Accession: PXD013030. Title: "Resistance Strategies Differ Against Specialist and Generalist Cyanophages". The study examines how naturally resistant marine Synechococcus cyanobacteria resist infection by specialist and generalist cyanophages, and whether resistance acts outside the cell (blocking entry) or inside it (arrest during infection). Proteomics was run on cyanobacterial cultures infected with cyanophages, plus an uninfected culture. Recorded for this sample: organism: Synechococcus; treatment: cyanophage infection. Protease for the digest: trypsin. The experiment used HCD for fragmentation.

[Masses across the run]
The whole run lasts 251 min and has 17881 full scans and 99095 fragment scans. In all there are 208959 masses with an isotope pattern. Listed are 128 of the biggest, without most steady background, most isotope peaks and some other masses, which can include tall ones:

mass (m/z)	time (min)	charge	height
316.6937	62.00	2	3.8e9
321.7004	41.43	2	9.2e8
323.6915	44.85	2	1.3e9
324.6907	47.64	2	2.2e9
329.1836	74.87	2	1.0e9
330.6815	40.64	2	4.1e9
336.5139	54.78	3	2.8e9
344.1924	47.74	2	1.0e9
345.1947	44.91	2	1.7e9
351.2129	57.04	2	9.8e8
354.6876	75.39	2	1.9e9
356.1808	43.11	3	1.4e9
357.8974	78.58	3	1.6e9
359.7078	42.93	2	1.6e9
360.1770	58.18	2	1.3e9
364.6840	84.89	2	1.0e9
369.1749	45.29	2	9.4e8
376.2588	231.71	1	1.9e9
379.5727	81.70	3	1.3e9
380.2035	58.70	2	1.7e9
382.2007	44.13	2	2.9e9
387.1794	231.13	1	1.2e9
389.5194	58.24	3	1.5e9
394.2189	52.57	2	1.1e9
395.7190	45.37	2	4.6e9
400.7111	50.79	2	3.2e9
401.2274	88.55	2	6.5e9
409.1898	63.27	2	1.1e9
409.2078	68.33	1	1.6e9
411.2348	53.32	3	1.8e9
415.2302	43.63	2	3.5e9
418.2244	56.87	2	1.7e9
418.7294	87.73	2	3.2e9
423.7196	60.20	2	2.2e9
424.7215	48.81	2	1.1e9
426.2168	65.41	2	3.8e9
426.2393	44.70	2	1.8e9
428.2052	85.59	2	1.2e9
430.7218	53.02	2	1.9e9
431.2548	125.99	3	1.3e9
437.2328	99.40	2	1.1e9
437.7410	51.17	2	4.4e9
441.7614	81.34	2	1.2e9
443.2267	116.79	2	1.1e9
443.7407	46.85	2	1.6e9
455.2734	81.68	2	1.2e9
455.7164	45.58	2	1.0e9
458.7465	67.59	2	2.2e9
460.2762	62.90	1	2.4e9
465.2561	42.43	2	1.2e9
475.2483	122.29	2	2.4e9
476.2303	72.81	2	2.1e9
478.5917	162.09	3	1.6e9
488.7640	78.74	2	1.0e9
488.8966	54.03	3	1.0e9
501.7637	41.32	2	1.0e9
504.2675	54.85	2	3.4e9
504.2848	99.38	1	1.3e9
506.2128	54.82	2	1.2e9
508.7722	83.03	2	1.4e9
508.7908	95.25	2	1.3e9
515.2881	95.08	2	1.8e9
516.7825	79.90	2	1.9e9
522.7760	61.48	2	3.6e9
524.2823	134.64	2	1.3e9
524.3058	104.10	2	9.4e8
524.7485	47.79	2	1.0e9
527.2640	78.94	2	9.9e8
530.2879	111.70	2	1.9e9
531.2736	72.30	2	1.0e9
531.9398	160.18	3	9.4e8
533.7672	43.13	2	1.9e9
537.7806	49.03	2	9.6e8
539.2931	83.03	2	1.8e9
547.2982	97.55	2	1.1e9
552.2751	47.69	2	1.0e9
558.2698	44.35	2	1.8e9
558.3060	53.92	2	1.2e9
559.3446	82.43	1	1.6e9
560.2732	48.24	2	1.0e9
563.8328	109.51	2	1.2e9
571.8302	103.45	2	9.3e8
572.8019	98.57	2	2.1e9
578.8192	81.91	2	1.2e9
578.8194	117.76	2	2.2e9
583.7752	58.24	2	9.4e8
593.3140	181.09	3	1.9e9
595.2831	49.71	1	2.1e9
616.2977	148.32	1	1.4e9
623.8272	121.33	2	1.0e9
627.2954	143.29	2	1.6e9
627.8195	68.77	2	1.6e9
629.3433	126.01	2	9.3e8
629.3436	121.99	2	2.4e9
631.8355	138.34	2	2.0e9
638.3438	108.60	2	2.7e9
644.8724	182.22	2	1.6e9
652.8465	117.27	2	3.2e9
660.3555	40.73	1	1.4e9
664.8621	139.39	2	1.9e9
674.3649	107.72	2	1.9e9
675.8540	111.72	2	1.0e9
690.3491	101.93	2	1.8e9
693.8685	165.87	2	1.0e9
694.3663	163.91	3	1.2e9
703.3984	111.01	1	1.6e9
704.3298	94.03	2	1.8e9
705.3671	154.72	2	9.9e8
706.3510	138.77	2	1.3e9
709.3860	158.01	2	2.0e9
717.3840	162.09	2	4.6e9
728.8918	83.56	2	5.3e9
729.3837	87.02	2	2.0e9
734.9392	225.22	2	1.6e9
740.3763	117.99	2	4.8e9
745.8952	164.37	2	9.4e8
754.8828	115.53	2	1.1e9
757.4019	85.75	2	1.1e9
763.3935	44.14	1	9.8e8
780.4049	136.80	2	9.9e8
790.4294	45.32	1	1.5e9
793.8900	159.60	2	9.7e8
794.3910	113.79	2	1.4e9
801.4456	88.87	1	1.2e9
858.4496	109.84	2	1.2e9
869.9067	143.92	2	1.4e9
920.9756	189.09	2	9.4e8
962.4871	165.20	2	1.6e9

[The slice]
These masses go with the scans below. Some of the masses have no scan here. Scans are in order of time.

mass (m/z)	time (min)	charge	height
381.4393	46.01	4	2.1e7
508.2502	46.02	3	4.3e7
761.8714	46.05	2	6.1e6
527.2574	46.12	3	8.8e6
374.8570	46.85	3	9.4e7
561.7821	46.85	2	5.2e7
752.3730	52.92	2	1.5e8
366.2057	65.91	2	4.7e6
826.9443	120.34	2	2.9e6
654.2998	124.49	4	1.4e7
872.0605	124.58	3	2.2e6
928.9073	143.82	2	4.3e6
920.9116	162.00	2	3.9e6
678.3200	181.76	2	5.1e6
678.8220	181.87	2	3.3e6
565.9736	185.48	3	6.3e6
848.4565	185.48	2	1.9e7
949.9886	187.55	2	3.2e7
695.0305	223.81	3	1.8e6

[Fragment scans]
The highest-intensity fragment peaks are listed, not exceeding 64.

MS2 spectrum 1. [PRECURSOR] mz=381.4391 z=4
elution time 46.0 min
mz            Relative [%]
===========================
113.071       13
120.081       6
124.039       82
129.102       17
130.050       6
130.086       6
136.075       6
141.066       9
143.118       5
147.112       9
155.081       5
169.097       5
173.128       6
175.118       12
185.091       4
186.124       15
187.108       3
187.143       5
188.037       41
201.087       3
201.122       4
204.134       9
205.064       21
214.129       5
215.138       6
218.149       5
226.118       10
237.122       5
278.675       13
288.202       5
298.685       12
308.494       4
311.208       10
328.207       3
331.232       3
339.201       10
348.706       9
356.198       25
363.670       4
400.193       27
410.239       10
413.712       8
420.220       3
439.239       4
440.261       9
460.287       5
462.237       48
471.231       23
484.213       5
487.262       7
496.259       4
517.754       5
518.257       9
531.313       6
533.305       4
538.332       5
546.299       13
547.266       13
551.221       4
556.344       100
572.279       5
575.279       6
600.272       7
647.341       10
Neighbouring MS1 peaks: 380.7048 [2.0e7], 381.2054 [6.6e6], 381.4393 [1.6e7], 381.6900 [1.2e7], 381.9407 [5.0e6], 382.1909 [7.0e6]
Candidate: GRADAEPDDRPAPR
How sure: confident, 99%
Competing matches: none close
Identified fragments: 175.118 (y1+) | 214.129 (b2+) | 298.685 (y5++) | 308.494 (y8+++) | 356.198 (y6++) | 400.193 (b4+) | 413.712 (y7++) | 440.261 (y4+) | 462.237 (y8++) | 471.231 (b5+) | 484.213 (int PDDR) | 517.754 (y9-H2O++) | 572.279 (a6+) | 600.272 (b6+)

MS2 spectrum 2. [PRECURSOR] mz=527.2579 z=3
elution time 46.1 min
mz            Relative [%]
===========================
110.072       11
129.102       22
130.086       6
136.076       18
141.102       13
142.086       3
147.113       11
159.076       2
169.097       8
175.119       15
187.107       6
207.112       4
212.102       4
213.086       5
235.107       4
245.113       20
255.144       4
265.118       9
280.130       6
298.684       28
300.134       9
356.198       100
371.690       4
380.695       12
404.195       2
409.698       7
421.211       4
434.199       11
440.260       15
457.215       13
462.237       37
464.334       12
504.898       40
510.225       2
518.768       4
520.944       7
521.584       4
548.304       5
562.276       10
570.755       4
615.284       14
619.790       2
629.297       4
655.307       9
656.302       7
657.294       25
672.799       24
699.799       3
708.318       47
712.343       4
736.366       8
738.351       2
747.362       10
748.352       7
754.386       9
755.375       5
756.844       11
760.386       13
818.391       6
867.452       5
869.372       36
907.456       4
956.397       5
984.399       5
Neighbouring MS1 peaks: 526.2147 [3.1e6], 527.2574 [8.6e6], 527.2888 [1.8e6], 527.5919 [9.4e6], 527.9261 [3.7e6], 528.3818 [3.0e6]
Compared with scan 1, the neutral mass is about 57.02 Da heavier. The peaks in common include that scan's y1+, y4+, y5++, y6++ and y8++. Moved by the same mass: that scan's b4+ to 457.215, b6+ to 657.294.
Candidate: (cam)-GRADAEPDDRPAPR
How sure: possible, 55%
Competing matches: other - possible, 45%
Identified fragments: 175.119 (y1+) | 255.144 (y2-NH3+) | 298.684 (y5++) | 356.198 (y6++) | 440.260 (y4+) | 457.215 (b4+) | 462.237 (y8++) | 521.584 (precursor-NH3+++) | 562.276 (y10++) | 570.755 (b10++) | 619.790 (y11++) | 629.297 (a6+) | 655.307 (y12++) | 657.294 (b6+) | 869.372 (b8+) | 984.399 (b9+)

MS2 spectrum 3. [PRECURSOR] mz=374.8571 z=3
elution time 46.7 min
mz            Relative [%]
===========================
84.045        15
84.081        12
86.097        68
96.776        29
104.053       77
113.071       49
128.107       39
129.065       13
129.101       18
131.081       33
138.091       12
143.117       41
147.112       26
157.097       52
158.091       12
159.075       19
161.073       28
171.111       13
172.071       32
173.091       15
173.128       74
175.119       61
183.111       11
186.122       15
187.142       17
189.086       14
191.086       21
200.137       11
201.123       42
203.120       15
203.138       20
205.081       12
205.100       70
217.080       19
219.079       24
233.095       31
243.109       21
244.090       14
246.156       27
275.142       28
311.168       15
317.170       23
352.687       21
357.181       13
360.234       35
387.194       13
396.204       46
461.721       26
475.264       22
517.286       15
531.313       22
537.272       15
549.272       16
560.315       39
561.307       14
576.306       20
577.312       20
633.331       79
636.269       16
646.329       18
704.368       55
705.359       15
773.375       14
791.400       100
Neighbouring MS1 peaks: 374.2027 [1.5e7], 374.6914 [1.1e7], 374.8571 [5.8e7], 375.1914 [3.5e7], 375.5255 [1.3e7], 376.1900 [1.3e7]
Candidate: VTMSAGTDGKR
How sure: confident, 99%
Competing matches: none close
Identified fragments: 84.081 (immonium K-NH3) | 104.053 (immonium M) | 129.065 (int AG) | 131.081 (int SA-CO) | 158.091 (y1-NH3+) | 159.075 (int SA) | 173.128 (a2+) | 175.119 (y1+) | 183.111 (b2-H2O+) | 186.122 (int GK) | 189.086 (int TD-CO) | 191.086 (int MS-CO) | 201.123 (b2+) | 205.100 (int TM-CO) | 217.080 (int TD) | 219.079 (int MS) | 233.095 (int TM) | 317.170 (y6++) | 352.687 (y7++) | 360.234 (y3+) | 387.194 (y8-H2O++) | 396.204 (y8++) | 461.721 (y9++) | 475.264 (y4+) | 576.306 (y5+) | 633.331 (y6+) | 704.368 (y7+) | 791.400 (y8+)

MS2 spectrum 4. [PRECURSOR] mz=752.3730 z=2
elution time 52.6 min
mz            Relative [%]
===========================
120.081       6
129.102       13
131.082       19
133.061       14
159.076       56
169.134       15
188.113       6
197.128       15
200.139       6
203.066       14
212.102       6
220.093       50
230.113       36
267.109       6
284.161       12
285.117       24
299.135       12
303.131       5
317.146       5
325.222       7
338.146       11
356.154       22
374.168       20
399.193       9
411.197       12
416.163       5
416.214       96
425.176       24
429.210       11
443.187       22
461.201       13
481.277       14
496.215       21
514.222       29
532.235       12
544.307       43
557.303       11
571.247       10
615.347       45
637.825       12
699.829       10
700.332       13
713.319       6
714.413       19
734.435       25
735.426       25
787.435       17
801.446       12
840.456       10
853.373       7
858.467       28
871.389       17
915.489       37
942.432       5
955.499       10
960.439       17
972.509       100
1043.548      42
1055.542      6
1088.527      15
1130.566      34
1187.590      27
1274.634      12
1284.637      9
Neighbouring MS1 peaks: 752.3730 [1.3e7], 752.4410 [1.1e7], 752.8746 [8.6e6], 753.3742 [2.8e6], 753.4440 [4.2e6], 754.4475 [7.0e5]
Candidate: unidentified

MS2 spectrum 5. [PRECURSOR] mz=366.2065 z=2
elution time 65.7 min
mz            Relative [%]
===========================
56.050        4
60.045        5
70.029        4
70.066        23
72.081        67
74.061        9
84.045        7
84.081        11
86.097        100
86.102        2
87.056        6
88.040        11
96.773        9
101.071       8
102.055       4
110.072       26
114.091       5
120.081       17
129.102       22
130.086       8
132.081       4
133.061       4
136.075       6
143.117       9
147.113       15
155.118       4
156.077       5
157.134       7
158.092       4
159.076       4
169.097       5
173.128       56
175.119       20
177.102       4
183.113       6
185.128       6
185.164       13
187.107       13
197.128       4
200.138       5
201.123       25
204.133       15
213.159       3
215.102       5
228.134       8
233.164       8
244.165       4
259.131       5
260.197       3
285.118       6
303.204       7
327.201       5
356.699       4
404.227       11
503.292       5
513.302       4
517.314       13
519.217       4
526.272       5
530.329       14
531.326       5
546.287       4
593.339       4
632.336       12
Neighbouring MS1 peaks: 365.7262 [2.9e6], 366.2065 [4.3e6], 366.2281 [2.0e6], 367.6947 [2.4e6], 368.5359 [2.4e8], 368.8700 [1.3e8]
Candidate: VDLSAAR
How sure: probable, 90%
Competing matches: none close
Identified fragments: 60.045 (immonium S) | 72.081 (immonium V) | 86.097 (immonium L/I) | 88.040 (immonium D) | 158.092 (y1-NH3+) | 175.119 (y1+) | 187.107 (a2+) | 215.102 (b2+) | 404.227 (y4+) | 517.314 (y5+) | 632.336 (y6+)

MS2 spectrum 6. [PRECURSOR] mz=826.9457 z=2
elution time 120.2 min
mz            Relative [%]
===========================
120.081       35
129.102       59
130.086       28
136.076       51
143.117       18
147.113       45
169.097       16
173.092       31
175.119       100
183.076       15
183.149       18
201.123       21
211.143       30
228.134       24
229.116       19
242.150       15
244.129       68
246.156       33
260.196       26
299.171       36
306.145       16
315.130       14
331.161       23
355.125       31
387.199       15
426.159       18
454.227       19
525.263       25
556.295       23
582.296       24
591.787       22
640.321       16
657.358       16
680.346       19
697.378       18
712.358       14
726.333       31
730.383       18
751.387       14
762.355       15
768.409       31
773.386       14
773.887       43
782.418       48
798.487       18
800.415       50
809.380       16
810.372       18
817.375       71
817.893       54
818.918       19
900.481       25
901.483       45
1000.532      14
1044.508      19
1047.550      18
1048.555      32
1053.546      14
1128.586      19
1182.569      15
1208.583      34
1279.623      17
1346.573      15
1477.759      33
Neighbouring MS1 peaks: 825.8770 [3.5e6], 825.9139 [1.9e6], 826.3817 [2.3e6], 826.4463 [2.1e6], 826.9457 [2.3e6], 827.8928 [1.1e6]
Candidate: GVAAIETIEAPGRPDR isolated at M+1
How sure: probable, 90%
Competing matches: none close
Identified fragments: 129.102 (a2+) | 175.119 (y1+) | 228.134 (b3+) | 242.150 (int VAA) | 299.171 (b4+) | 387.199 (y3+) | 556.295 (y10++) | 680.346 (y6-NH3+) | 697.378 (y6+) | 730.383 (b15-H2O++) | 751.387 (y7-NH3+) | 768.409 (y7+) | 1477.759 (b15+)

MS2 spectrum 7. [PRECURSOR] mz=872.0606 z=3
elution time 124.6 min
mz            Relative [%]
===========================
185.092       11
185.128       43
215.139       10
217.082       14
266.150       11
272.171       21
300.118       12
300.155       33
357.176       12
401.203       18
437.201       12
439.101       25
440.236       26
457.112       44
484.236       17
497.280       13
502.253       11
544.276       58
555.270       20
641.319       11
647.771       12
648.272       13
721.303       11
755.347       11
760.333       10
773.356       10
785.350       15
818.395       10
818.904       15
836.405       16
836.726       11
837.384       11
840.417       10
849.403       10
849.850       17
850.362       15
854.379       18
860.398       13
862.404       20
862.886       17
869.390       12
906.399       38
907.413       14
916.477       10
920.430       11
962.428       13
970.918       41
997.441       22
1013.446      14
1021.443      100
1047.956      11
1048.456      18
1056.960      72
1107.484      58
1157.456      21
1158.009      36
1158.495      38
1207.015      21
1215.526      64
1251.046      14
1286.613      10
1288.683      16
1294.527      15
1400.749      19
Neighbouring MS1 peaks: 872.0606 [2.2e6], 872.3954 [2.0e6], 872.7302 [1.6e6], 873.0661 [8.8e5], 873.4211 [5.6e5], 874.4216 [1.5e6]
Candidate: LADTTATELEQFHC(cam)GANAEDQHR
How sure: confident, 99%
Competing matches: none close
Identified fragments: 185.128 (b2+) | 217.082 (int DT) | 300.155 (b3+) | 401.203 (b4+) | 440.236 (y3+) | 484.236 (b5-H2O+) | 502.253 (b5+) | 555.270 (y4+) | 647.771 (y11++) | 648.272 (y11++ M+1) | 721.303 (y12++) | 755.347 (y6+) | 849.850 (y14++) | 869.390 (y7+) | 906.399 (y15++) | 970.918 (y16++) | 997.441 (y9+) | 1021.443 (y17++) | 1047.956 (y18-H2O++) | 1048.456 (y18-NH3++) | 1056.960 (y18++) | 1107.484 (y19++) | 1158.009 (y20++) | 1207.015 (y21-NH3++) | 1215.526 (y21++) | 1251.046 (y22++) | 1294.527 (y11+)

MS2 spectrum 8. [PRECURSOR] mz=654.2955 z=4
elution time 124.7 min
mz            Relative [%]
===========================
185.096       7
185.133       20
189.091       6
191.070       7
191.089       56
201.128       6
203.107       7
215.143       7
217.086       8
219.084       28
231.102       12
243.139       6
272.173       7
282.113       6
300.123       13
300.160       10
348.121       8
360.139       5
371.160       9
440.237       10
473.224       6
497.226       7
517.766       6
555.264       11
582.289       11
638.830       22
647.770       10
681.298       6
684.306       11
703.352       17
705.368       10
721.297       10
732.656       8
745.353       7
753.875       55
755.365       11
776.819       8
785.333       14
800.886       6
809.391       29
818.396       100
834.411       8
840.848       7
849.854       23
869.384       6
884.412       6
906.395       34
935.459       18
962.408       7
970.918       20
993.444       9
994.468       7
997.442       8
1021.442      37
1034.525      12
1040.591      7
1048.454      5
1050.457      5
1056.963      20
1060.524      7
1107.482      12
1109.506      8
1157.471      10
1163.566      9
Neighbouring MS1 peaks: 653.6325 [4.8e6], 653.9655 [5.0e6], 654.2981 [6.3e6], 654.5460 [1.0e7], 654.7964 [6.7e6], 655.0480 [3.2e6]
The same neutral mass as scan 7, at another charge and at about the same time. Shared peaks include that scan's y11++, y12++, y14++, y15++, y16++, y17++, y18++ and y19++.
Candidate: LADTTATELEQFHC(cam)GANAEDQHR
How sure: confident, 99%
Competing matches: none close
Identified fragments: 440.237 (y3+) | 473.224 (int TELE) | 555.264 (y4+) | 647.770 (y11++) | 681.298 (y17+++) | 684.306 (y5+) | 721.297 (y12++) | 776.819 (y13-NH3++) | 785.333 (y13++) | 840.848 (y14-H2O++) | 849.854 (y14++) | 869.384 (y7+) | 906.395 (y15++) | 962.408 (y16-NH3++) | 970.918 (y16++) | 997.442 (y9+) | 1021.442 (y17++) | 1048.454 (y18-NH3++) | 1056.963 (y18++) | 1107.482 (y19++) | 1157.471 (y10+)

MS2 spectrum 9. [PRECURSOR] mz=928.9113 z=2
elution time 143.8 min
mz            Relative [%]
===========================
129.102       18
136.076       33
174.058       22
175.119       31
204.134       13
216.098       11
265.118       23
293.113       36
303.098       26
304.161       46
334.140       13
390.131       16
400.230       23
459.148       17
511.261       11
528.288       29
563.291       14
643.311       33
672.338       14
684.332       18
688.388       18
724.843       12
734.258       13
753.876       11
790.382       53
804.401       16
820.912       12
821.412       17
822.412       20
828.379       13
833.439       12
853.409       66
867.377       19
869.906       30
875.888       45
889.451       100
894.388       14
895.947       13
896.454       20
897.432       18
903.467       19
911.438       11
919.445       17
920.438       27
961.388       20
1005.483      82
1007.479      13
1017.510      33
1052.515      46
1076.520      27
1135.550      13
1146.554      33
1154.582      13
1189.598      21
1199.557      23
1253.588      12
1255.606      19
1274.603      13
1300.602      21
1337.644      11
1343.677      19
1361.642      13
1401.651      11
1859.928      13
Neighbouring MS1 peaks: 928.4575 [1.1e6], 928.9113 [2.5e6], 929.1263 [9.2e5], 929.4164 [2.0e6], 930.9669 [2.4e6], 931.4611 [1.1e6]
Candidate: YEYTTM(ox)YPEFAAQAR
How sure: confident, 99%
Competing matches: none close
Identified fragments: 136.076 (immonium Y) | 175.119 (y1+) | 265.118 (a2+) | 293.113 (b2+) | 889.451 (y8+) | 1052.515 (y9+) | 1135.550 (y10-CH4SO+) | 1199.557 (y10+) | 1300.602 (y11+) | 1337.644 (y12-CH4SO+) | 1401.651 (y12+)

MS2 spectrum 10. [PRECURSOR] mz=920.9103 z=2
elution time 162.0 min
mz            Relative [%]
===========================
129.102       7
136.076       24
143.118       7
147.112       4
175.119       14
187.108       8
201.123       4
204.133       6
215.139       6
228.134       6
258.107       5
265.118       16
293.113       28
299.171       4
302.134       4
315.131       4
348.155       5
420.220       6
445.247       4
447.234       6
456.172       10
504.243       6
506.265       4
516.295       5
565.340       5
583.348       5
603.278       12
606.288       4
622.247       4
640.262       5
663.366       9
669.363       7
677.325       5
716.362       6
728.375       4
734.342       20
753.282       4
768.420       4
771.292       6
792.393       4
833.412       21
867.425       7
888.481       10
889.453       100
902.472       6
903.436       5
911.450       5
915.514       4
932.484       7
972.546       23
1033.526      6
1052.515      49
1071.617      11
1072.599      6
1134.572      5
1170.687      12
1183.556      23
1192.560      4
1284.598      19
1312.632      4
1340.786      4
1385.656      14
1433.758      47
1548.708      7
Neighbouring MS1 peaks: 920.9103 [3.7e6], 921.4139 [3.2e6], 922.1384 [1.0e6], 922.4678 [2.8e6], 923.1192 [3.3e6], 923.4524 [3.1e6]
Relative to scan 9, this peptide measures about 16.00 Da lighter. Shared peaks include scan 9's b2+, y1+, y8+ and y9+. Shifted by that mass: scan 9's y10+ to 1183.556, y11+ to 1284.598, y12+ to 1385.656.
Candidate: YEYTTMYPEFAAQAR
How sure: confident, 99%
Competing matches: none close
Identified fragments: 136.076 (immonium Y) | 175.119 (y1+) | 265.118 (a2+) | 293.113 (b2+) | 348.155 (int EFA) | 445.247 (y4+) | 456.172 (b3+) | 516.295 (y5+) | 640.262 (b5-H2O+) | 663.366 (y6+) | 771.292 (b6-H2O+) | 792.393 (y7+) | 889.453 (y8+) | 1052.515 (y9+) | 1183.556 (y10+) | 1284.598 (y11+) | 1385.656 (y12+) | 1548.708 (y13+)

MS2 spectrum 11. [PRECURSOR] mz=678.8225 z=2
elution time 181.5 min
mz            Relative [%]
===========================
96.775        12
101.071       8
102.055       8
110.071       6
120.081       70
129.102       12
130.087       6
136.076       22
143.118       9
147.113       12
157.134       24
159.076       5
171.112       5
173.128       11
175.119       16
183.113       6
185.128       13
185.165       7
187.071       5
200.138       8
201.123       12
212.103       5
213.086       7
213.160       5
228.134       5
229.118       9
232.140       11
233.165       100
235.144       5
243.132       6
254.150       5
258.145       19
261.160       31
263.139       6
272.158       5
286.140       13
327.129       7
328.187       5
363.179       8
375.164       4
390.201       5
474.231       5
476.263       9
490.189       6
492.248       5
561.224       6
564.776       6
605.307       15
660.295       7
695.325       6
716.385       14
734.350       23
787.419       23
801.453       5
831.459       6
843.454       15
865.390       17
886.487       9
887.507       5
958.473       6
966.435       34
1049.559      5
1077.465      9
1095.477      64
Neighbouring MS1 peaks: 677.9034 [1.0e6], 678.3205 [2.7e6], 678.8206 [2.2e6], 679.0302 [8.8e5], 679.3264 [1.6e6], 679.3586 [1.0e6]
Candidate: FIETMEELMGR isolated at M+1
How sure: confident, 99%
Competing matches: none close
Identified fragments: 102.055 (immonium E) | 120.081 (immonium F) | 175.119 (y1+) | 232.140 (y2+) | 233.165 (a2+) | 243.132 (int IE) | 261.160 (b2+) | 363.179 (y3+) | 390.201 (b3+) | 476.263 (y4+) | 605.307 (y5+) | 734.350 (y6+) | 865.390 (y7+) | 966.435 (y8+) | 1077.465 (y9-H2O+) | 1095.477 (y9+)

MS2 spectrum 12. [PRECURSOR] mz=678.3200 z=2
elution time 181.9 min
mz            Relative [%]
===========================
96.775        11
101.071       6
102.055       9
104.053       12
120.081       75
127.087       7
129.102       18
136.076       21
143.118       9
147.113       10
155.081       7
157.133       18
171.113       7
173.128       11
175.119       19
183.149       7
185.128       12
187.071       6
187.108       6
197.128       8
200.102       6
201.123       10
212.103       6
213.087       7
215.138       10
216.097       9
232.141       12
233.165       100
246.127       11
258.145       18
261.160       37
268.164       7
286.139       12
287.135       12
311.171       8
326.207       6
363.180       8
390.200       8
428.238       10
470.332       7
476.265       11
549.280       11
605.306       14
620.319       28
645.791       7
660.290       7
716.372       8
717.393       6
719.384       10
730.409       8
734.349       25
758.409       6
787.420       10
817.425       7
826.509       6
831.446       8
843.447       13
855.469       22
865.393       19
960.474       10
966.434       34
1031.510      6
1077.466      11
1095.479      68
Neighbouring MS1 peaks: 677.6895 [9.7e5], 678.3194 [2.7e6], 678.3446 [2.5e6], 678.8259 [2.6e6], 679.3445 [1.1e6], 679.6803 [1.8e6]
Candidate: FIETMEELMGR
How sure: confident, 99%
Competing matches: none close
Identified fragments: 102.055 (immonium E) | 104.053 (immonium M) | 120.081 (immonium F) | 175.119 (y1+) | 232.141 (y2+) | 233.165 (a2+) | 261.160 (b2+) | 363.180 (y3+) | 390.200 (b3+) | 476.265 (y4+) | 605.306 (y5+) | 734.349 (y6+) | 865.393 (y7+) | 966.434 (y8+) | 1077.466 (y9-H2O+) | 1095.479 (y9+)

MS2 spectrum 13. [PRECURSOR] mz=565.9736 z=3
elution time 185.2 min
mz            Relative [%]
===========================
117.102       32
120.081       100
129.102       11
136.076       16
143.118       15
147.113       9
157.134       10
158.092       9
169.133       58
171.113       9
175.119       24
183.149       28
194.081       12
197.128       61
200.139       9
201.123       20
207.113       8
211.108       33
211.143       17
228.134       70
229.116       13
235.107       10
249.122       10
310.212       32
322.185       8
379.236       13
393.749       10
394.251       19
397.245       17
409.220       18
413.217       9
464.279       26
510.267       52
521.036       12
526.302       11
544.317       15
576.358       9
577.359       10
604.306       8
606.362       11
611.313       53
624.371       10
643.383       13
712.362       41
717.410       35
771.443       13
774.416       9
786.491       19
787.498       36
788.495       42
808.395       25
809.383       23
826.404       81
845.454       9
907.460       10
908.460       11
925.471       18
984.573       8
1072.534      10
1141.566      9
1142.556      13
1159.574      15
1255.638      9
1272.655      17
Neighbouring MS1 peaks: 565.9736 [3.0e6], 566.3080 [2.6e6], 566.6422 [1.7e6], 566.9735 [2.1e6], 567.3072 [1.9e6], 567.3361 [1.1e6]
Candidate: VQPVLSFVNTTTSFR
How sure: confident, 99%
Competing matches: none close
Identified fragments: 120.081 (immonium F) | 158.092 (y1-NH3+) | 169.133 (int PV-CO) | 175.119 (y1+) | 197.128 (int PV) | 200.139 (a2+) | 201.123 (int LS) | 207.113 (int SF-CO) | 211.108 (b2-NH3+) | 228.134 (b2+) | 235.107 (int SF) | 310.212 (int PVL) | 322.185 (y2+) | 397.245 (int PVLS) | 409.220 (y3+) | 510.267 (y4+) | 606.362 (b6-H2O+) | 611.313 (y5+) | 624.371 (b6+) | 643.383 (int PVLSFV) | 712.362 (y6+) | 771.443 (b7+) | 808.395 (y7-H2O+) | 809.383 (y7-NH3+) | 826.404 (y7+) | 907.460 (y8-H2O+) | 908.460 (y8-H2O+ M+1) | 925.471 (y8+) | 1072.534 (y9+) | 1141.566 (y10-H2O+) | 1142.556 (y10-NH3+) | 1159.574 (y10+) | 1255.638 (y11-NH3+) | 1272.655 (y11+)

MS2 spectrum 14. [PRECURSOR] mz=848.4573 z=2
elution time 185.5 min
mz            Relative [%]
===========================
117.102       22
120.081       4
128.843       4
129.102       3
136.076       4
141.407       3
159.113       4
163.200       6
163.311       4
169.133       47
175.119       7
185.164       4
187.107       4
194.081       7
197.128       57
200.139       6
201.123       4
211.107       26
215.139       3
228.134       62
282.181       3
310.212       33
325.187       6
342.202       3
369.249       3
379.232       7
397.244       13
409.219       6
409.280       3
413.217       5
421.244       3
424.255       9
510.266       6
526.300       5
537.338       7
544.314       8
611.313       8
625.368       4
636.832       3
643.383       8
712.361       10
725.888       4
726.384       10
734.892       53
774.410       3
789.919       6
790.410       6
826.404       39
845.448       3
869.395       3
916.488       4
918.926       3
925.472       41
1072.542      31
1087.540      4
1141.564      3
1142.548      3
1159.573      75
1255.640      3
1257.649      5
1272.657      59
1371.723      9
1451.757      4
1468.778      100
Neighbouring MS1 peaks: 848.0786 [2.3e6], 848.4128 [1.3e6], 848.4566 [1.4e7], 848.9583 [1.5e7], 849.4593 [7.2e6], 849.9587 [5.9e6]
Same neutral mass as scan 13, in a different charge state and at about the same time. Recurring here: that scan's y4+, y5+, y6+, y7+, y8+, y9+, y10+ and y11+.
Candidate: VQPVLSFVNTTTSFR
How sure: confident, 99%
Competing matches: none close
Identified fragments: 120.081 (immonium F) | 169.133 (int PV-CO) | 175.119 (y1+) | 197.128 (int PV) | 200.139 (a2+) | 201.123 (int LS) | 211.107 (b2-NH3+) | 228.134 (b2+) | 310.212 (int PVL) | 325.187 (b3+) | 397.244 (int PVLS) | 409.219 (y3+) | 424.255 (b4+) | 510.266 (y4+) | 537.338 (b5+) | 544.314 (int PVLSF) | 611.313 (y5+) | 636.832 (y11++) | 643.383 (int PVLSFV) | 712.361 (y6+) | 725.888 (y13-H2O++) | 726.384 (y13-NH3++) | 734.892 (y13++) | 789.919 (y14-H2O++) | 790.410 (y14-NH3++) | 826.404 (y7+) | 925.472 (y8+) | 1072.542 (y9+) | 1141.564 (y10-H2O+) | 1142.548 (y10-NH3+) | 1159.573 (y10+) | 1255.640 (y11-NH3+) | 1272.657 (y11+) | 1371.723 (y12+) | 1451.757 (y13-NH3+) | 1468.778 (y13+)

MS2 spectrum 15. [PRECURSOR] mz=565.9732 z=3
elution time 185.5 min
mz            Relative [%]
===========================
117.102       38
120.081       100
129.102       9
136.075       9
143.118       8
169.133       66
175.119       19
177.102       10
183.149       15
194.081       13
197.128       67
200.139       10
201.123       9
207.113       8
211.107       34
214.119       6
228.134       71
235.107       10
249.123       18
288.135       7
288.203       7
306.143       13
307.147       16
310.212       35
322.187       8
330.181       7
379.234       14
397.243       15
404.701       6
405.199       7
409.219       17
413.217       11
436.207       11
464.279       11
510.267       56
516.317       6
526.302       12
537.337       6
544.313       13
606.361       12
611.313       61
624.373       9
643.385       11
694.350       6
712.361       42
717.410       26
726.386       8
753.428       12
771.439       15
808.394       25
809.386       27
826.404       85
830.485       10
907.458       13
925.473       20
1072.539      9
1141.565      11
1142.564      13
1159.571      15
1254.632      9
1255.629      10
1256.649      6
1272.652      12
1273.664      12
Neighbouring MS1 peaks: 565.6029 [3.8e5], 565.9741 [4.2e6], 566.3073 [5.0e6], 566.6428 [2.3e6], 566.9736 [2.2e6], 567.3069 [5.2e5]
Same precursor as scan 13 and at about the same time. Recurring here: that scan's y4+, y5+, y6+, y7+, y8+, y9+, y10+ and y11+.
Candidate: VQPVLSFVNTTTSFR
How sure: confident, 99%
Competing matches: none close
Identified fragments: 120.081 (immonium F) | 169.133 (int PV-CO) | 175.119 (y1+) | 197.128 (int PV) | 200.139 (a2+) | 201.123 (int LS) | 207.113 (int SF-CO) | 211.107 (b2-NH3+) | 214.119 (int VN) | 228.134 (b2+) | 235.107 (int SF) | 310.212 (int PVL) | 322.187 (y2+) | 397.243 (int PVLS) | 404.701 (y7-H2O++) | 409.219 (y3+) | 510.267 (y4+) | 537.337 (b5+) | 544.313 (int PVLSF) | 606.361 (b6-H2O+) | 611.313 (y5+) | 624.373 (b6+) | 643.385 (int PVLSFV) | 694.350 (y6-H2O+) | 712.361 (y6+) | 753.428 (b7-H2O+) | 771.439 (b7+) | 808.394 (y7-H2O+) | 809.386 (y7-NH3+) | 826.404 (y7+) | 907.458 (y8-H2O+) | 925.473 (y8+) | 1072.539 (y9+) | 1141.565 (y10-H2O+) | 1142.564 (y10-H2O+ M+1) | 1159.571 (y10+) | 1255.629 (y11-NH3+) | 1272.652 (y11+) | 1273.664 (y11+ M+1)

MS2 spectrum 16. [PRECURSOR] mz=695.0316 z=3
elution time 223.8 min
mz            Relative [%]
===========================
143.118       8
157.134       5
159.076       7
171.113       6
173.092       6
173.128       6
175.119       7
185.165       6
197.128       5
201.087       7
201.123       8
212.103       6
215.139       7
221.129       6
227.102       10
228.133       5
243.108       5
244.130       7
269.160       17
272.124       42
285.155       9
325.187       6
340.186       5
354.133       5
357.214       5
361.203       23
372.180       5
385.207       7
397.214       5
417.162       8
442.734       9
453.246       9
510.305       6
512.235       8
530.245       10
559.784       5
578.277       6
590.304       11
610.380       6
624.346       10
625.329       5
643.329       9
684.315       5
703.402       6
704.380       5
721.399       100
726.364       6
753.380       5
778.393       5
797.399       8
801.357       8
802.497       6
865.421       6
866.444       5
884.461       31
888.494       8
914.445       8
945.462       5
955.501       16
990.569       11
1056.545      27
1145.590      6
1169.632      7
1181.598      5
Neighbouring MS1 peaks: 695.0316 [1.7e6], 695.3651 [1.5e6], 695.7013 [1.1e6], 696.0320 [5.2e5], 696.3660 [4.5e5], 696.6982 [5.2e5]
Candidate: GDVLSAEELLTAYPNLQHL
How sure: confident, 99%
Competing matches: none close
Identified fragments: 159.076 (int SA) | 173.092 (int TA) | 173.128 (int LS-CO) | 197.128 (int LT-H2O) | 201.087 (int AE) | 201.123 (int LS) | 212.103 (int PN) | 215.139 (int LT) | 228.133 (int NL) | 244.130 (a3+) | 269.160 (y2+) | 272.124 (b3+) | 325.187 (int PNL) | 357.214 (a4+) | 361.203 (y6++) | 385.207 (b4+) | 417.162 (int SAEE) | 442.734 (y7++) | 453.246 (int PNLQ) | 510.305 (y4+) | 590.304 (int PNLQH) | 624.346 (y5+) | 721.399 (y6+) | 801.357 (b8+) | 884.461 (y7+) | 914.445 (b9+) | 955.501 (y8+) | 1056.545 (y9+) | 1169.632 (y10+) | 1181.598 (b12-H2O+)

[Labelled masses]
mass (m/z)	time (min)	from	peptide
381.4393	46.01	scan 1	GRADAEPDDRPAPR
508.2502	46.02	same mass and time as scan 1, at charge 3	GRADAEPDDRPAPR
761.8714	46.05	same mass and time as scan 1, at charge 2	GRADAEPDDRPAPR
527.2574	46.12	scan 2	(cam)-GRADAEPDDRPAPR (uncertain)
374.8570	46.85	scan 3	VTMSAGTDGKR
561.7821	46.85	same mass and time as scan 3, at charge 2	VTMSAGTDGKR
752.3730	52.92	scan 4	no label
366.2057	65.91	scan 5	VDLSAAR
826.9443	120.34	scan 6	GVAAIETIEAPGRPDR isolated at M+1
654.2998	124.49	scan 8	LADTTATELEQFHC(cam)GANAEDQHR
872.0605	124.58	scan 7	LADTTATELEQFHC(cam)GANAEDQHR
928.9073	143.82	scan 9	YEYTTM(ox)YPEFAAQAR
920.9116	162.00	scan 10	YEYTTMYPEFAAQAR
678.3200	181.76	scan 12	FIETMEELMGR
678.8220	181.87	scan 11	FIETMEELMGR isolated at M+1
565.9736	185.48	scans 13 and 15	VQPVLSFVNTTTSFR
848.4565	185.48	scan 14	VQPVLSFVNTTTSFR
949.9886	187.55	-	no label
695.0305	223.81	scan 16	GDVLSAEELLTAYPNLQHL